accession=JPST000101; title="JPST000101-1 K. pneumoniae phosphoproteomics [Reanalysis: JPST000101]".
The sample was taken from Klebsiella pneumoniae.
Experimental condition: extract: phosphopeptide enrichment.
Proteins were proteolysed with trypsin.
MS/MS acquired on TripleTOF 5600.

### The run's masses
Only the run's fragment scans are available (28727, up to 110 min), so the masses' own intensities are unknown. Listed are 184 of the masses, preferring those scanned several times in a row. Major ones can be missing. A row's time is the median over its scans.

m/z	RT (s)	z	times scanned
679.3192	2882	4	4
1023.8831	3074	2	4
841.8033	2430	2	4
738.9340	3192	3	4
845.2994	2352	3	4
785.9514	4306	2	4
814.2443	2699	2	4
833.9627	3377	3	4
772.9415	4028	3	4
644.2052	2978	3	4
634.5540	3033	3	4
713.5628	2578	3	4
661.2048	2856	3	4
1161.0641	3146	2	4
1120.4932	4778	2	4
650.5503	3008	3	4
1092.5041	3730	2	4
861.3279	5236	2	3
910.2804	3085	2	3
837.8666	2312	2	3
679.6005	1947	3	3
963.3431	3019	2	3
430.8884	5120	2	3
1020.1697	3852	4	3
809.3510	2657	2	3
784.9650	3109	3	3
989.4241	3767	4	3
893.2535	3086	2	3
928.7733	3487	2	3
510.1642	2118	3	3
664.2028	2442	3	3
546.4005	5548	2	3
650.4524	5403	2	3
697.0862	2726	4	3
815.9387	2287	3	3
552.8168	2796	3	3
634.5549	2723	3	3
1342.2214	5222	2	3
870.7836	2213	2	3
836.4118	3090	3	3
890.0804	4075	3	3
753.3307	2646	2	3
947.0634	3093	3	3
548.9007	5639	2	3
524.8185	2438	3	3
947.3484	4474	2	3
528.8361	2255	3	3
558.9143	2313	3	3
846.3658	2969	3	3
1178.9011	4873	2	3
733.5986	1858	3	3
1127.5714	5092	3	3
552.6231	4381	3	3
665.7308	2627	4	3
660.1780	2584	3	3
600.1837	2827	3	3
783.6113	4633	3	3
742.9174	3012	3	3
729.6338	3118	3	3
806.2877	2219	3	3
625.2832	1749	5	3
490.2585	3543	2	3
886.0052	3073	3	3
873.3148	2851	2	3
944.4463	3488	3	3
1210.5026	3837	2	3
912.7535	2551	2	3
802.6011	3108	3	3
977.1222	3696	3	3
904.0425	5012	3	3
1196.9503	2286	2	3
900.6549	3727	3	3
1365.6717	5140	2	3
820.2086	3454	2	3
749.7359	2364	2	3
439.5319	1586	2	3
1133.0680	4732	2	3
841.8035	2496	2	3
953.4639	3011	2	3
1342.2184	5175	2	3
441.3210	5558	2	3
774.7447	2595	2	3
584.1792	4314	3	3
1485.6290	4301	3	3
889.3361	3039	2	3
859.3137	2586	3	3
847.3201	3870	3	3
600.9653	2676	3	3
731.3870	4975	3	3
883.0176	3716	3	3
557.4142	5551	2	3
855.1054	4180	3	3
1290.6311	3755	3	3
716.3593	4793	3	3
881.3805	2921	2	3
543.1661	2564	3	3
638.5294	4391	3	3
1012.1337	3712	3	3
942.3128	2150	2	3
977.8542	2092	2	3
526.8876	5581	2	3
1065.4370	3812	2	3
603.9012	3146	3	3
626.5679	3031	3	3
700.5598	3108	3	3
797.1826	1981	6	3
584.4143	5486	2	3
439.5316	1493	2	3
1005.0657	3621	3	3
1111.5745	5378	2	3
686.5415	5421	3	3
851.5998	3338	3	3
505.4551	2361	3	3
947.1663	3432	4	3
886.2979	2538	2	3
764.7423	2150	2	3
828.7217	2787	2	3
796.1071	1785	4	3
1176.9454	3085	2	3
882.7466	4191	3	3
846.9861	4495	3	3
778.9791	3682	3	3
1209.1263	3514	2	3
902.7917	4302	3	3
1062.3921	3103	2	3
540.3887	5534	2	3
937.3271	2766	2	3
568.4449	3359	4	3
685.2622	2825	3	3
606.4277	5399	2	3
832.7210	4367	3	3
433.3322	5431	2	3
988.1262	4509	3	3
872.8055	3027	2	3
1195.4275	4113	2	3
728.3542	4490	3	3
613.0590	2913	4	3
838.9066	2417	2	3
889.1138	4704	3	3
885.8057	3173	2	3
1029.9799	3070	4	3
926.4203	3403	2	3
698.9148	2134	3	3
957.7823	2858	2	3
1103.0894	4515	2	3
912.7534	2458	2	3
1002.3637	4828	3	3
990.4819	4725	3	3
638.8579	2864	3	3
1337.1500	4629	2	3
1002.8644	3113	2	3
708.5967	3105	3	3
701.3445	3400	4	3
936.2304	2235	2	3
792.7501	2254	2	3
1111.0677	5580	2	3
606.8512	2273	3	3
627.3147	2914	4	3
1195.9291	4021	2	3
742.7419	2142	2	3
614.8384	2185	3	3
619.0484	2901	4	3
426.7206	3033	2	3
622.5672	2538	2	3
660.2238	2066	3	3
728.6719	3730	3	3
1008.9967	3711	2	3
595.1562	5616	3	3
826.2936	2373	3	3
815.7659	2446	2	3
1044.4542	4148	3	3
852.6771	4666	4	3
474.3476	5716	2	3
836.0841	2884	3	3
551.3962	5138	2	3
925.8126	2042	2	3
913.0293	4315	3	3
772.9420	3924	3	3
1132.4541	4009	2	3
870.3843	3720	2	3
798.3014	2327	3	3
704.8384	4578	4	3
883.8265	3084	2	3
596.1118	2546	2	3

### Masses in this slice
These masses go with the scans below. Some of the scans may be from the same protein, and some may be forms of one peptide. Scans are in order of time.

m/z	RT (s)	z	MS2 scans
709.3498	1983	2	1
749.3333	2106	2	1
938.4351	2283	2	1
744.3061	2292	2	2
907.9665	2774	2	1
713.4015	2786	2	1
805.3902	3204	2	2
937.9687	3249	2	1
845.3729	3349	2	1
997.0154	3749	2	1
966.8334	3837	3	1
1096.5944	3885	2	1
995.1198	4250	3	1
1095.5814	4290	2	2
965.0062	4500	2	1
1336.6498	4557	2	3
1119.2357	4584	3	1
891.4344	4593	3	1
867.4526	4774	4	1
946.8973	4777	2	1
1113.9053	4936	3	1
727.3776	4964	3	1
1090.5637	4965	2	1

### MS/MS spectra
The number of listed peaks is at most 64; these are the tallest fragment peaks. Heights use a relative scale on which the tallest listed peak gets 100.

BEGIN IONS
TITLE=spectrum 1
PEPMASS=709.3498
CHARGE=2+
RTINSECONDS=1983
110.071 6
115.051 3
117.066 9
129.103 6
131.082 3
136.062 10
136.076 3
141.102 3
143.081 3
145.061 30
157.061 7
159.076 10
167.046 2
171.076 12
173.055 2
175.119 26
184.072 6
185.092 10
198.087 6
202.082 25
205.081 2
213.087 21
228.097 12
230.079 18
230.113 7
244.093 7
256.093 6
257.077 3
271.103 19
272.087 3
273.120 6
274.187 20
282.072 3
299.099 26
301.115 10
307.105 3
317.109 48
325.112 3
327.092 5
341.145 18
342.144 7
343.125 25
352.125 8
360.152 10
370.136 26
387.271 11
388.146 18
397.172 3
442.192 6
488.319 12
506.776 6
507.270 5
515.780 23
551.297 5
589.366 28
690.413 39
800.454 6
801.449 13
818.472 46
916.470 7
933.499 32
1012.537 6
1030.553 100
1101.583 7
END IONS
Call: SGGDAPDQTTTIVR, secure
Peak assignments: 175.119 [y1], 274.187 [y2], 387.271 [y3], 488.319 [y4], 589.366 [y5], 690.413 [y6], 818.472 [y7], 933.499 [y8], 1030.553 [y9], 515.780 [y9 2+], 1101.583 [y10], 551.297 [y10 2+], 145.061 [b2], 202.082 [b3], 317.109 [b4], 388.146 [b5], 800.454 [y7-H2O], 801.449 [y7-NH3], 916.470 [y8-NH3], 1012.537 [y9-H2O], 506.776 [y9-H2O 2+], 507.270 [y9-NH3 2+], 184.072 [b3-H2O], 299.099 [b4-H2O], 370.136 [b5-H2O], 117.066 [a2], 360.152 [a5], 115.051 [internal-GG], 173.055 [internal-GD], 185.092 [internal-PD-CO], 213.087 [internal-PD], 230.079 [internal-GGD], 230.113 [internal-QT], 244.093 [internal-DQ], 301.115 [internal-GGDA], 341.145 [internal-PDQ], 442.192 [internal-PDQT]

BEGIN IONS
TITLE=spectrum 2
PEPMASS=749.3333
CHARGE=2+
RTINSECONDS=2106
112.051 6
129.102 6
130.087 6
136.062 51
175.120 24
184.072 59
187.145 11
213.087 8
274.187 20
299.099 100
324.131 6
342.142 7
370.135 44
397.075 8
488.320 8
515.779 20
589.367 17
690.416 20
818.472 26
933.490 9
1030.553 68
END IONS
Against scan 1, this peptide measures about 79.97 Da heavier. Shared peaks include scan 1's y1, y2, y4, y5, y6, y7, y9 and y9 2+. Shifted by that mass: that scan's b4 to 397.075.
Call: S[+79.9663]GGDAPDQTTTIVR, secure
Peak assignments: 175.120 [y1], 274.187 [y2], 488.320 [y4], 589.367 [y5], 690.416 [y6], 818.472 [y7], 1030.553 [y9], 515.779 [y9 2+], 397.075 [b4], 184.072 [b3-H3PO4], 299.099 [b4-H3PO4], 370.135 [b5-H3PO4], 213.087 [internal-PD]

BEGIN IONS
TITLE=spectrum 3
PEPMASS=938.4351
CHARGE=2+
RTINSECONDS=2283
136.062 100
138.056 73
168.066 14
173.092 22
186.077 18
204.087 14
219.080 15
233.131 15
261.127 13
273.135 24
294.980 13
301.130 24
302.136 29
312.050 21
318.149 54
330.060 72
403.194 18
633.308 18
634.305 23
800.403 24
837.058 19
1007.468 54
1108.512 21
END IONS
Call: VAM[+15.9949]LSYSTGTSGAGSDVEK, uncertain
Peak assignments: 634.305 [y6], 1007.468 [y11], 1108.512 [y12], 318.149 [b3], 302.136 [internal-SDV]

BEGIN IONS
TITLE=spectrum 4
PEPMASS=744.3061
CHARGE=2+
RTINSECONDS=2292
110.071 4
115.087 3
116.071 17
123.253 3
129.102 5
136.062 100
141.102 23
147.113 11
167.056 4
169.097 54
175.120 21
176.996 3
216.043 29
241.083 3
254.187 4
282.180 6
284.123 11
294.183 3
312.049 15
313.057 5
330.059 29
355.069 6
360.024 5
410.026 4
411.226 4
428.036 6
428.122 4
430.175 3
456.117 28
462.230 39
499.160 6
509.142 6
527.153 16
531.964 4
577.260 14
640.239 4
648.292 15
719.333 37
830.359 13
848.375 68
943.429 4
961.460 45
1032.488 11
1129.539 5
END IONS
Call: Y[+79.9663]DPAIEAADASER, secure
Peak assignments: 175.120 [y1], 462.230 [y4], 577.260 [y5], 648.292 [y6], 719.333 [y7], 848.375 [y8], 961.460 [y9], 1032.488 [y10], 1129.539 [y11], 456.117 [b3], 527.153 [b4], 640.239 [b5], 830.359 [y8-H2O], 509.142 [b4-H2O], 216.043 [a1], 428.122 [a3], 499.160 [a4], 141.102 [internal-PA-CO], 169.097 [internal-PA], 282.180 [internal-PAI], 284.123 [internal-DPA], 411.226 [internal-PAIE]

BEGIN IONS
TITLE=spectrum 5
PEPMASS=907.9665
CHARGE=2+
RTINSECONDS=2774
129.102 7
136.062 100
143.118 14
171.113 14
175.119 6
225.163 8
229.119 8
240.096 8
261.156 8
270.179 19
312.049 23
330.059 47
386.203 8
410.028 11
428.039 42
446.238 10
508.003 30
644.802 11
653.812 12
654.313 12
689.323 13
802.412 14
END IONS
Call: GLVEQTNSALLNENANK, probable
Peak assignments: 261.156 [y2], 446.238 [y4], 689.323 [y6], 802.412 [y7], 171.113 [b2], 270.179 [b3], 129.102 [y1-H2O], 143.118 [a2], 386.203 [internal-NSAL]

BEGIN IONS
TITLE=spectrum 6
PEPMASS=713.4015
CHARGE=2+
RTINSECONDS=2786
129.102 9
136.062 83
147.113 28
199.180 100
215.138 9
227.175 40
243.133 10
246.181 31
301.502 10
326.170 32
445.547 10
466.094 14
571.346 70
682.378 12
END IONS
Call: ILENGTVQPLDVK, probable
Peak assignments: 147.113 [y1], 246.181 [y2], 571.346 [y5], 227.175 [b2], 129.102 [y1-H2O], 682.378 [y6-NH3], 199.180 [a2], 215.138 [internal-LE-CO], 243.133 [internal-LE], 326.170 [internal-PLD]

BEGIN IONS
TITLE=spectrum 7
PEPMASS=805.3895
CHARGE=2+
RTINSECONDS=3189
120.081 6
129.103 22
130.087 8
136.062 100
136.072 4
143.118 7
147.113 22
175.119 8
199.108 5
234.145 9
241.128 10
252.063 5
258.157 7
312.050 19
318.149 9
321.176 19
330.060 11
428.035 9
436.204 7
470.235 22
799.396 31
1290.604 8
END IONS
Call: TRPDLSEIFDDSSK, secure
Peak assignments: 147.113 [y1], 234.145 [y2], 321.176 [y3], 436.204 [y4], 258.157 [b2], 470.235 [b4], 799.396 [b7], 129.103 [y1-H2O], 130.087 [y1-NH3], 241.128 [b2-NH3], 120.081 [imm F]

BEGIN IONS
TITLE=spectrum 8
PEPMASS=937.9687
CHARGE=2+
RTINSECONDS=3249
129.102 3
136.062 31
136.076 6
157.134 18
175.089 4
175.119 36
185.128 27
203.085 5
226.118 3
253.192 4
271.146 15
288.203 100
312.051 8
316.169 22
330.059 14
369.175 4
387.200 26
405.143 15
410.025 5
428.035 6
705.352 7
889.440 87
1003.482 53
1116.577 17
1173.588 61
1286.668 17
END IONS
Call: AIMASDLGLNPSSAGSDIR, secure
Peak assignments: 175.119 [y1], 288.203 [y2], 705.352 [y7], 889.440 [y9], 1003.482 [y10], 1173.588 [y12], 1286.668 [y13], 185.128 [b2], 316.169 [b3], 157.134 [a2], 175.089 [internal-MA-CO], 203.085 [internal-MA], 405.143 [internal-MASD]

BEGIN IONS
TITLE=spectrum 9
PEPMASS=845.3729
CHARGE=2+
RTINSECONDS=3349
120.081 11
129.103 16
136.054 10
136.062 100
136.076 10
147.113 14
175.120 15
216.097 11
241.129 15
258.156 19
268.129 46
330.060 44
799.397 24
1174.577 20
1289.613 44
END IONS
Relative to scan 7, this peptide measures about 79.97 Da heavier. The peaks in common include that scan's b2, b7 and y1.
Call: TRPDLSEIFDDSS[+79.9663]K, uncertain; TRPDLSEIFDDS[+79.9663]SK, outside chance
The site of the modification is ambiguous.
Peak assignments for the leading candidate: 147.113 [y1], 258.156 [b2], 799.397 [b7], 1174.577 [b10], 1289.613 [b11], 129.103 [y1-H2O], 241.129 [b2-NH3], 120.081 [imm F]

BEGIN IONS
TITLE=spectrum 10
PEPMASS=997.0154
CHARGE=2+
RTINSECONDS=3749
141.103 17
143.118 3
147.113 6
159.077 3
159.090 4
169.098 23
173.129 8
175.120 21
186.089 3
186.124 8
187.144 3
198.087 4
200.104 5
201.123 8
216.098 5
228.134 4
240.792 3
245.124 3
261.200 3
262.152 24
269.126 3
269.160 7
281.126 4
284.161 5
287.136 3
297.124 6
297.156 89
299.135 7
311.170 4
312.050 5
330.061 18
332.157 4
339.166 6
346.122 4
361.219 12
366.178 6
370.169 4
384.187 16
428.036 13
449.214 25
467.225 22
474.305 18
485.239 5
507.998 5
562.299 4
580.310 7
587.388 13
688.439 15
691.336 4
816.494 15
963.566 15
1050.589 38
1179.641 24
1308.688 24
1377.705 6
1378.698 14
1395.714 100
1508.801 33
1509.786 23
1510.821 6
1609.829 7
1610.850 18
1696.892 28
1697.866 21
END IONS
Call: PAQSTISEESFQTLLVSR, secure
Peak assignments: 175.120 [y1], 262.152 [y2], 361.219 [y3], 474.305 [y4], 587.388 [y5], 688.439 [y6], 816.494 [y7], 963.566 [y8], 1050.589 [y9], 1179.641 [y10], 1308.688 [y11], 1395.714 [y12], 1508.801 [y13], 1609.829 [y14], 1696.892 [y15], 169.098 [b2], 297.156 [b3], 384.187 [b4], 485.239 [b5], 245.124 [y2-NH3], 1377.705 [y12-H2O], 1378.698 [y12-NH3], 366.178 [b4-H2O], 467.225 [b5-H2O], 580.310 [b6-H2O], 141.103 [a2], 269.160 [a3], 173.129 [internal-IS-CO], 198.087 [internal-QS-H2O], 200.104 [internal-AQ], 201.123 [internal-IS], 216.098 [internal-QS], 269.126 [internal-AQS-H2O], 287.136 [internal-AQS], 346.122 [internal-SEE]

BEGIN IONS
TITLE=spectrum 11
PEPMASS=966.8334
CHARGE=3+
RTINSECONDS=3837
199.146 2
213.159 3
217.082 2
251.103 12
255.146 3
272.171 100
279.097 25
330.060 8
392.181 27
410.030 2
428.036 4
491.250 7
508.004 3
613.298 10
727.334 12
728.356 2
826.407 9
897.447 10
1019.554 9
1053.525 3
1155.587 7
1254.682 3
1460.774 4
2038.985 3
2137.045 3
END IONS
Call: DYLVVATTRPETLLGDTGVAVNPEDPR, probable
Peak assignments: 272.171 [y2], 613.298 [y5], 727.334 [y6], 826.407 [y7], 897.447 [y8], 1053.525 [y10], 279.097 [b2], 392.181 [b3], 491.250 [b4], 1019.554 [b9], 255.146 [y2-NH3], 251.103 [a2], 199.146 [internal-VV], 213.159 [internal-LV], 217.082 [internal-DT]

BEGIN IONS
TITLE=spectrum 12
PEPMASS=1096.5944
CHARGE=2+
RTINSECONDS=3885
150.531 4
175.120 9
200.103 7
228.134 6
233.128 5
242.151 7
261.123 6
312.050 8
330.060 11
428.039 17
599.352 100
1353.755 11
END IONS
Call: VAAAQGVELGAGIEIVDPEVVR, uncertain
Peak assignments: 175.120 [y1], 599.352 [y5], 1353.755 [y13], 242.151 [b3], 200.103 [internal-AQ]

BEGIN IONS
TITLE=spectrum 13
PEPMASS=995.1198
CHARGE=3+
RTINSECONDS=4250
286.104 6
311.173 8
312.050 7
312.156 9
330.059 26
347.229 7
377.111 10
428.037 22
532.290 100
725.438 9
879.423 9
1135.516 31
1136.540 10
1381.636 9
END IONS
Call: SC[+57.0215]EM[+15.9949]QSLATDYNALFVGEAC[+57.0215]SVPPYR picked at isotope +2, uncertain
Peak assignments: 532.290 [y4], 1135.516 [y10], 1381.636 [y12], 377.111 [b3]

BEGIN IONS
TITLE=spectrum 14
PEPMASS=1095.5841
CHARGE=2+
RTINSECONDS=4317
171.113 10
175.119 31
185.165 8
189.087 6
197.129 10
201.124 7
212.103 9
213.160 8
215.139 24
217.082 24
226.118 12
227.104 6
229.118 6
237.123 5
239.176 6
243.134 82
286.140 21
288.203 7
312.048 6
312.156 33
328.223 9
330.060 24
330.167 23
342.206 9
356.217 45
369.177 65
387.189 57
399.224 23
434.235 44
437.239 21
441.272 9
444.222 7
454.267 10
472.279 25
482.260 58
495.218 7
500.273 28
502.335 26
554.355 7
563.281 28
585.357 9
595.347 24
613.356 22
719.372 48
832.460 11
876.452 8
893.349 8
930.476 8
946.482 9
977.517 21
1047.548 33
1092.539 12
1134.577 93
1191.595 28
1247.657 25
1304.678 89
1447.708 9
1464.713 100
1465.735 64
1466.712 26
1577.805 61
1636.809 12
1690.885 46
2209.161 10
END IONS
Call: GIDTIILC[+57.0215]GISTNIGVESTAR, probable
Peak assignments: 175.119 [y1], 434.235 [y4], 563.281 [y5], 719.372 [y7], 832.460 [y8], 946.482 [y9], 1047.548 [y10], 1134.577 [y11], 1247.657 [y12], 1304.678 [y13], 1464.713 [y14], 1577.805 [y15], 1690.885 [y16], 171.113 [b2], 286.140 [b3], 387.189 [b4], 500.273 [b5], 613.356 [b6], 1447.708 [y14-NH3], 369.177 [b4-H2O], 482.260 [b5-H2O], 595.347 [b6-H2O], 472.279 [a5], 189.087 [internal-ST], 197.129 [internal-TI-H2O], 201.124 [internal-IS], 215.139 [internal-TI], 217.082 [internal-DT], 229.118 [internal-ID], 312.156 [internal-IDT-H2O], 328.223 [internal-TII], 330.167 [internal-IDT], 399.224 [internal-IGVE]

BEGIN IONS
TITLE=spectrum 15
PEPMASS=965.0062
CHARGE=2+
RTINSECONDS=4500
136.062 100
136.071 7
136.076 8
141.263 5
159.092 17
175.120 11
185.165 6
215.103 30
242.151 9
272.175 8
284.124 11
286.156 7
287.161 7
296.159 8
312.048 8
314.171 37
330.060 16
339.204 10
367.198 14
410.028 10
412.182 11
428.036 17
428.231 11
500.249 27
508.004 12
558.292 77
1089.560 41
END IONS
Call: DVVWLQVPFSSLPGEQK, probable
Peak assignments: 558.292 [y5], 1089.560 [y10], 215.103 [b2], 314.171 [b3], 500.249 [b4], 296.159 [b3-H2O], 242.151 [internal-LQ], 284.124 [internal-PGE], 286.156 [internal-VW], 412.182 [internal-PGEQ], 428.231 [internal-WLQ], 159.092 [imm W]

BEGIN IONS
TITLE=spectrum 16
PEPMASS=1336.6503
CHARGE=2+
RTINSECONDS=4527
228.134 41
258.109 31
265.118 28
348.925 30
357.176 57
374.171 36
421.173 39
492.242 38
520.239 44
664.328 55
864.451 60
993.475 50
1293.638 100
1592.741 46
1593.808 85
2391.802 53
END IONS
Call: VQEYVANYINADWIESLTATSER, probable
Peak assignments: 492.242 [y4], 664.328 [y6], 864.451 [y8], 993.475 [y9], 1592.741 [y14], 228.134 [b2], 357.176 [b3], 520.239 [b4], 374.171 [y3-NH3], 258.109 [internal-QE], 421.173 [internal-QEY]

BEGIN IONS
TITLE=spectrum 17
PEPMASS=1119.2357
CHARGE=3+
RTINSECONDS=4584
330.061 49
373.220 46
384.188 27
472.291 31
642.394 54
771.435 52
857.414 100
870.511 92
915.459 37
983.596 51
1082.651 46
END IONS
Call: DVLM[+15.9949]EEIIANYHANTQDAEVVLVEGLVPTR picked at isotope +1, uncertain
Peak assignments: 373.220 [y3], 472.291 [y4], 642.394 [y6], 771.435 [y7], 870.511 [y8], 983.596 [y9], 1082.651 [y10]

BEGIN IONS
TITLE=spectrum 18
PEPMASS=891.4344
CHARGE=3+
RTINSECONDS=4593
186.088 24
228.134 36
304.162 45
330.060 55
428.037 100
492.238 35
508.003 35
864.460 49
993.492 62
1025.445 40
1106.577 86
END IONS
Same neutral mass as scan 16, at another charge. Shared peaks include scan 16's b2, y4 and y9.
Call: VQEYVANYINADWIESLTATSER, uncertain
Peak assignments: 304.162 [y2], 492.238 [y4], 993.492 [y9], 1106.577 [y10], 228.134 [b2], 186.088 [internal-AN]

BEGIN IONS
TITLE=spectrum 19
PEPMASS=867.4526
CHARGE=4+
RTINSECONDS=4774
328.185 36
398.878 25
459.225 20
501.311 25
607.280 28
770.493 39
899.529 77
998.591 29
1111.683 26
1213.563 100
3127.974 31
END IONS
Call: DVLMEEIIANYHANTQDAEVVLVEGLVPTRK, uncertain
Peak assignments: 501.311 [y4], 770.493 [y7], 899.529 [y8], 998.591 [y9], 1111.683 [y10], 328.185 [b3], 459.225 [b4]

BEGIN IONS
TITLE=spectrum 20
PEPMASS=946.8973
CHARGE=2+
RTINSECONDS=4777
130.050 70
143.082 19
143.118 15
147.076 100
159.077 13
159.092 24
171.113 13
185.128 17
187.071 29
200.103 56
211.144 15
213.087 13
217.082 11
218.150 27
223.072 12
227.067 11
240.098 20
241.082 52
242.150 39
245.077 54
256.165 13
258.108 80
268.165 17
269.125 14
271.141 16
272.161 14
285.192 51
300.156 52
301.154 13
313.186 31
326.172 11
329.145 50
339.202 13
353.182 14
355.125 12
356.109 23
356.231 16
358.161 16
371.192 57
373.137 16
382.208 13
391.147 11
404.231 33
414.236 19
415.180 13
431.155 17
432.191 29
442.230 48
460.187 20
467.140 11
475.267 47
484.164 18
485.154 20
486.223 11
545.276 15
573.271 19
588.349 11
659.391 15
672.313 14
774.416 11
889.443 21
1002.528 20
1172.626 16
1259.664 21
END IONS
Call: DAIAAMWDELQEEDEQ, probable
Peak assignments: 147.076 [y1], 391.147 [y3], 187.071 [b2], 300.156 [b3], 371.192 [b4], 442.230 [b5], 573.271 [b6], 130.050 [y1-NH3], 258.108 [y2-H2O], 373.137 [y3-H2O], 353.182 [b4-H2O], 159.077 [a2], 272.161 [a3], 414.236 [a5], 545.276 [a6], 256.165 [internal-AIA], 358.161 [internal-DEL], 431.155 [internal-WDE], 486.223 [internal-DELQ], 159.092 [imm W]

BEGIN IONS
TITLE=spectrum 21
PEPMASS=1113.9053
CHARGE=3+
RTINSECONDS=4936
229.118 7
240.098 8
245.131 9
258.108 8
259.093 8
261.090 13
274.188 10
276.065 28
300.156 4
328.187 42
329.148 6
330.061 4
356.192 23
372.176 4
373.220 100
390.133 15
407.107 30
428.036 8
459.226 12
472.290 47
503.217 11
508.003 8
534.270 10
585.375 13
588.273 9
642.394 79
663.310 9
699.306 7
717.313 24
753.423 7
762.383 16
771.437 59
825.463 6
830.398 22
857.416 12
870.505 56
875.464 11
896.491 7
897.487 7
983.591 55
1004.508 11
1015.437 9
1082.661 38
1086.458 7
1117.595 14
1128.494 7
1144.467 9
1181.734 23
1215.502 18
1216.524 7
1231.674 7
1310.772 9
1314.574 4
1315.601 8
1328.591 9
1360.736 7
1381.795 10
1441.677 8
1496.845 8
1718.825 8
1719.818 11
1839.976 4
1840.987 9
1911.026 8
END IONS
Call: DVLMEEIIANYHANTQDAEVVLVEGLVPTR picked at isotope +1, probable
Peak assignments: 373.220 [y3], 472.290 [y4], 585.375 [y5], 642.394 [y6], 771.437 [y7], 870.505 [y8], 983.591 [y9], 1082.661 [y10], 1181.734 [y11], 1310.772 [y12], 1381.795 [y13], 1496.845 [y14], 1839.976 [y17], 1911.026 [y18], 1004.508 [y27 3+], 328.187 [b3], 459.226 [b4], 588.273 [b5], 717.313 [b6], 830.398 [b7], 356.192 [y3-NH3], 753.423 [y7-H2O], 699.306 [b6-H2O], 229.118 [internal-EV], 245.131 [internal-LM], 259.093 [internal-EE], 261.090 [internal-ME], 300.156 [internal-AEV], 372.176 [internal-EEI], 390.133 [internal-MEE], 503.217 [internal-LMEE], 1840.987 [y17 M+1]

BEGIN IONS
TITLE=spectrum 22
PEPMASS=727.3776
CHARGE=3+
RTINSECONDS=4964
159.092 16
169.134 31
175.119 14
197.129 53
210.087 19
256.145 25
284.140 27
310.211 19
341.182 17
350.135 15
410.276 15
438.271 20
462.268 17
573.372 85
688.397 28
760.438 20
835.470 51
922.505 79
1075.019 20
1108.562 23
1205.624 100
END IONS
Call: GS[+79.9663]TLPVLGAVPWSFDLIATR, uncertain; GST[+79.9663]LPVLGAVPWSFDLIATR, outside chance
The site of the modification is ambiguous.
Peak assignments for the leading candidate: 175.119 [y1], 573.372 [y5], 688.397 [y6], 835.470 [y7], 922.505 [y8], 1108.562 [y9], 1205.624 [y10], 341.182 [b4-H3PO4], 169.134 [internal-PV-CO], 197.129 [internal-PV], 256.145 [internal-PW-CO], 284.140 [internal-PW], 310.211 [internal-LPV], 350.135 [internal-SFD], 438.271 [internal-PVLGA], 159.092 [imm W]

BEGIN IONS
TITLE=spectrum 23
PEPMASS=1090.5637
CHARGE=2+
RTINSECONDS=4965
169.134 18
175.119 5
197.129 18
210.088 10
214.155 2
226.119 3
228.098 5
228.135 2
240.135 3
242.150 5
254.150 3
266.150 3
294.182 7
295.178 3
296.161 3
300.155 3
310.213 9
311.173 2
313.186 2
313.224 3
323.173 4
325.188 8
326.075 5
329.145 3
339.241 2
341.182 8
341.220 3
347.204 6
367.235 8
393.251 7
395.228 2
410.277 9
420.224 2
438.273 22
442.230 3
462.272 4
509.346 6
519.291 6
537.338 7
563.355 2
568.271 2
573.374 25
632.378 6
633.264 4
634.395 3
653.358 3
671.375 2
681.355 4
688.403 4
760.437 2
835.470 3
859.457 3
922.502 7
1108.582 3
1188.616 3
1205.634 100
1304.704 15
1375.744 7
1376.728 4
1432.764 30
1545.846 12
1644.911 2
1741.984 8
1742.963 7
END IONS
Call: GST[+79.9663]LPVLGAVPWSFDLIATR, favoured; GS[+79.9663]TLPVLGAVPWSFDLIATR, outside chance
The site of the modification is ambiguous.
Peak assignments for the leading candidate: 175.119 [y1], 347.204 [y3], 573.374 [y5], 688.403 [y6], 835.470 [y7], 922.502 [y8], 1108.582 [y9], 1205.634 [y10], 1304.704 [y11], 1375.744 [y12], 1432.764 [y13], 1545.846 [y14], 1644.911 [y15], 1741.984 [y16], 326.075 [b3], 671.375 [y6-NH3], 1188.616 [y10-NH3], 228.098 [b3-H3PO4], 341.182 [b4-H3PO4], 169.134 [internal-PV-CO], 197.129 [internal-PV], 228.135 [internal-GAV], 242.150 [internal-LGA], 310.213 [internal-LPV], 325.188 [internal-GAVP], 341.220 [internal-VLGA], 367.235 [internal-PVLG], 438.273 [internal-PVLGA], 537.338 [internal-PVLGAV], 633.264 [internal-PWSFD]

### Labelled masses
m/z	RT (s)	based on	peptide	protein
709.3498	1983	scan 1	SGGDAPDQTTTIVR	Phosphate acetyltransferase (A0A5D3K1B5)
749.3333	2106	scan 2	S[+79.9663]GGDAPDQTTTIVR	Phosphate acetyltransferase (A0A5D3K1B5)
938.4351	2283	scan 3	VAM[+15.9949]LSYSTGTSGAGSDVEK (uncertain)	Phosphate acetyltransferase (A0A5D3K1B5), if the peptide is right
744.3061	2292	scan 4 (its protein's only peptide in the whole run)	Y[+79.9663]DPAIEAADASER	Glycosyltransferase family 1 (A0A377ZV03) (rests on one peptide)
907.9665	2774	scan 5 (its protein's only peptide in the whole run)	GLVEQTNSALLNENANK	Anaerobic ribonucleoside-triphosphate reductase (A0A422ZFS3) (rests on one peptide)
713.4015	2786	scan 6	ILENGTVQPLDVK	groES
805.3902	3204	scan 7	TRPDLSEIFDDSSK	Phosphate acetyltransferase (A0A5D3K1B5)
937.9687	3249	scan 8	AIMASDLGLNPSSAGSDIR	frr
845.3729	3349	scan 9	TRPDLSEIFDDSS[+79.9663]K (site uncertain)	Phosphate acetyltransferase (A0A5D3K1B5)
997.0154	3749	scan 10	PAQSTISEESFQTLLVSR	Glycine betaine ABC transporter substrate-binding protein (A0A0W8ABX9)
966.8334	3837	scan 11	DYLVVATTRPETLLGDTGVAVNPEDPR	valS
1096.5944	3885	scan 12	VAAAQGVELGAGIEIVDPEVVR (uncertain)	Phosphate acetyltransferase (A0A5D3K1B5), if the peptide is right
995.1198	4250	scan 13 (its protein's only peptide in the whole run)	SC[+57.0215]EM[+15.9949]QSLATDYNALFVGEAC[+57.0215]SVPPYR picked at isotope +2 (uncertain)	Molecular chaperone (A0AAW9USM7), if the peptide is right (rests on one peptide)
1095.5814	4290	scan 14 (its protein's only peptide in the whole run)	GIDTIILC[+57.0215]GISTNIGVESTAR	yecE (rests on one peptide)
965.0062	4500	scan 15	DVVWLQVPFSSLPGEQK	Glycine betaine ABC transporter substrate-binding protein (A0A0W8ABX9)
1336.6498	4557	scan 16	VQEYVANYINADWIESLTATSER	Phosphate acetyltransferase (A0A5D3K1B5)
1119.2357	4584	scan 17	DVLM[+15.9949]EEIIANYHANTQDAEVVLVEGLVPTR picked at isotope +1 (only a guess)	Phosphate acetyltransferase (A0A5D3K1B5), if the peptide is right
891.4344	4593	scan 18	VQEYVANYINADWIESLTATSER (uncertain)	Phosphate acetyltransferase (A0A5D3K1B5), if the peptide is right
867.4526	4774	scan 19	DVLMEEIIANYHANTQDAEVVLVEGLVPTRK (uncertain)	Phosphate acetyltransferase (A0A5D3K1B5), if the peptide is right
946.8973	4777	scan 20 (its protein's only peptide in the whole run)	DAIAAMWDELQEEDEQ	Molecular chaperone (A0AAW9USM7) (rests on one peptide)
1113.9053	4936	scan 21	DVLMEEIIANYHANTQDAEVVLVEGLVPTR picked at isotope +1	Phosphate acetyltransferase (A0A5D3K1B5)
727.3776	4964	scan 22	GS[+79.9663]TLPVLGAVPWSFDLIATR (site uncertain)	Phosphate acetyltransferase (A0A5D3K1B5)
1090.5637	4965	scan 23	GST[+79.9663]LPVLGAVPWSFDLIATR (site uncertain)	Phosphate acetyltransferase (A0A5D3K1B5)

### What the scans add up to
- Scans 1, 2, 7, 9, 16, 21, 22 and 23: 5 peptides of Phosphate acetyltransferase (FXN67_06165, A0A5D3K1B5). These scans cover residues 45-58, 85-114, 185-198, 212-231 and 361-383 of its 715 residues. Scans 3, 12, 17, 18 and 19 may belong here too.
- Scans 10 and 15: 2 peptides of Glycine betaine ABC transporter substrate-binding protein (proX_1, A0A0W8ABX9). These scans cover residues 34-51 and 224-240 of its 332 residues.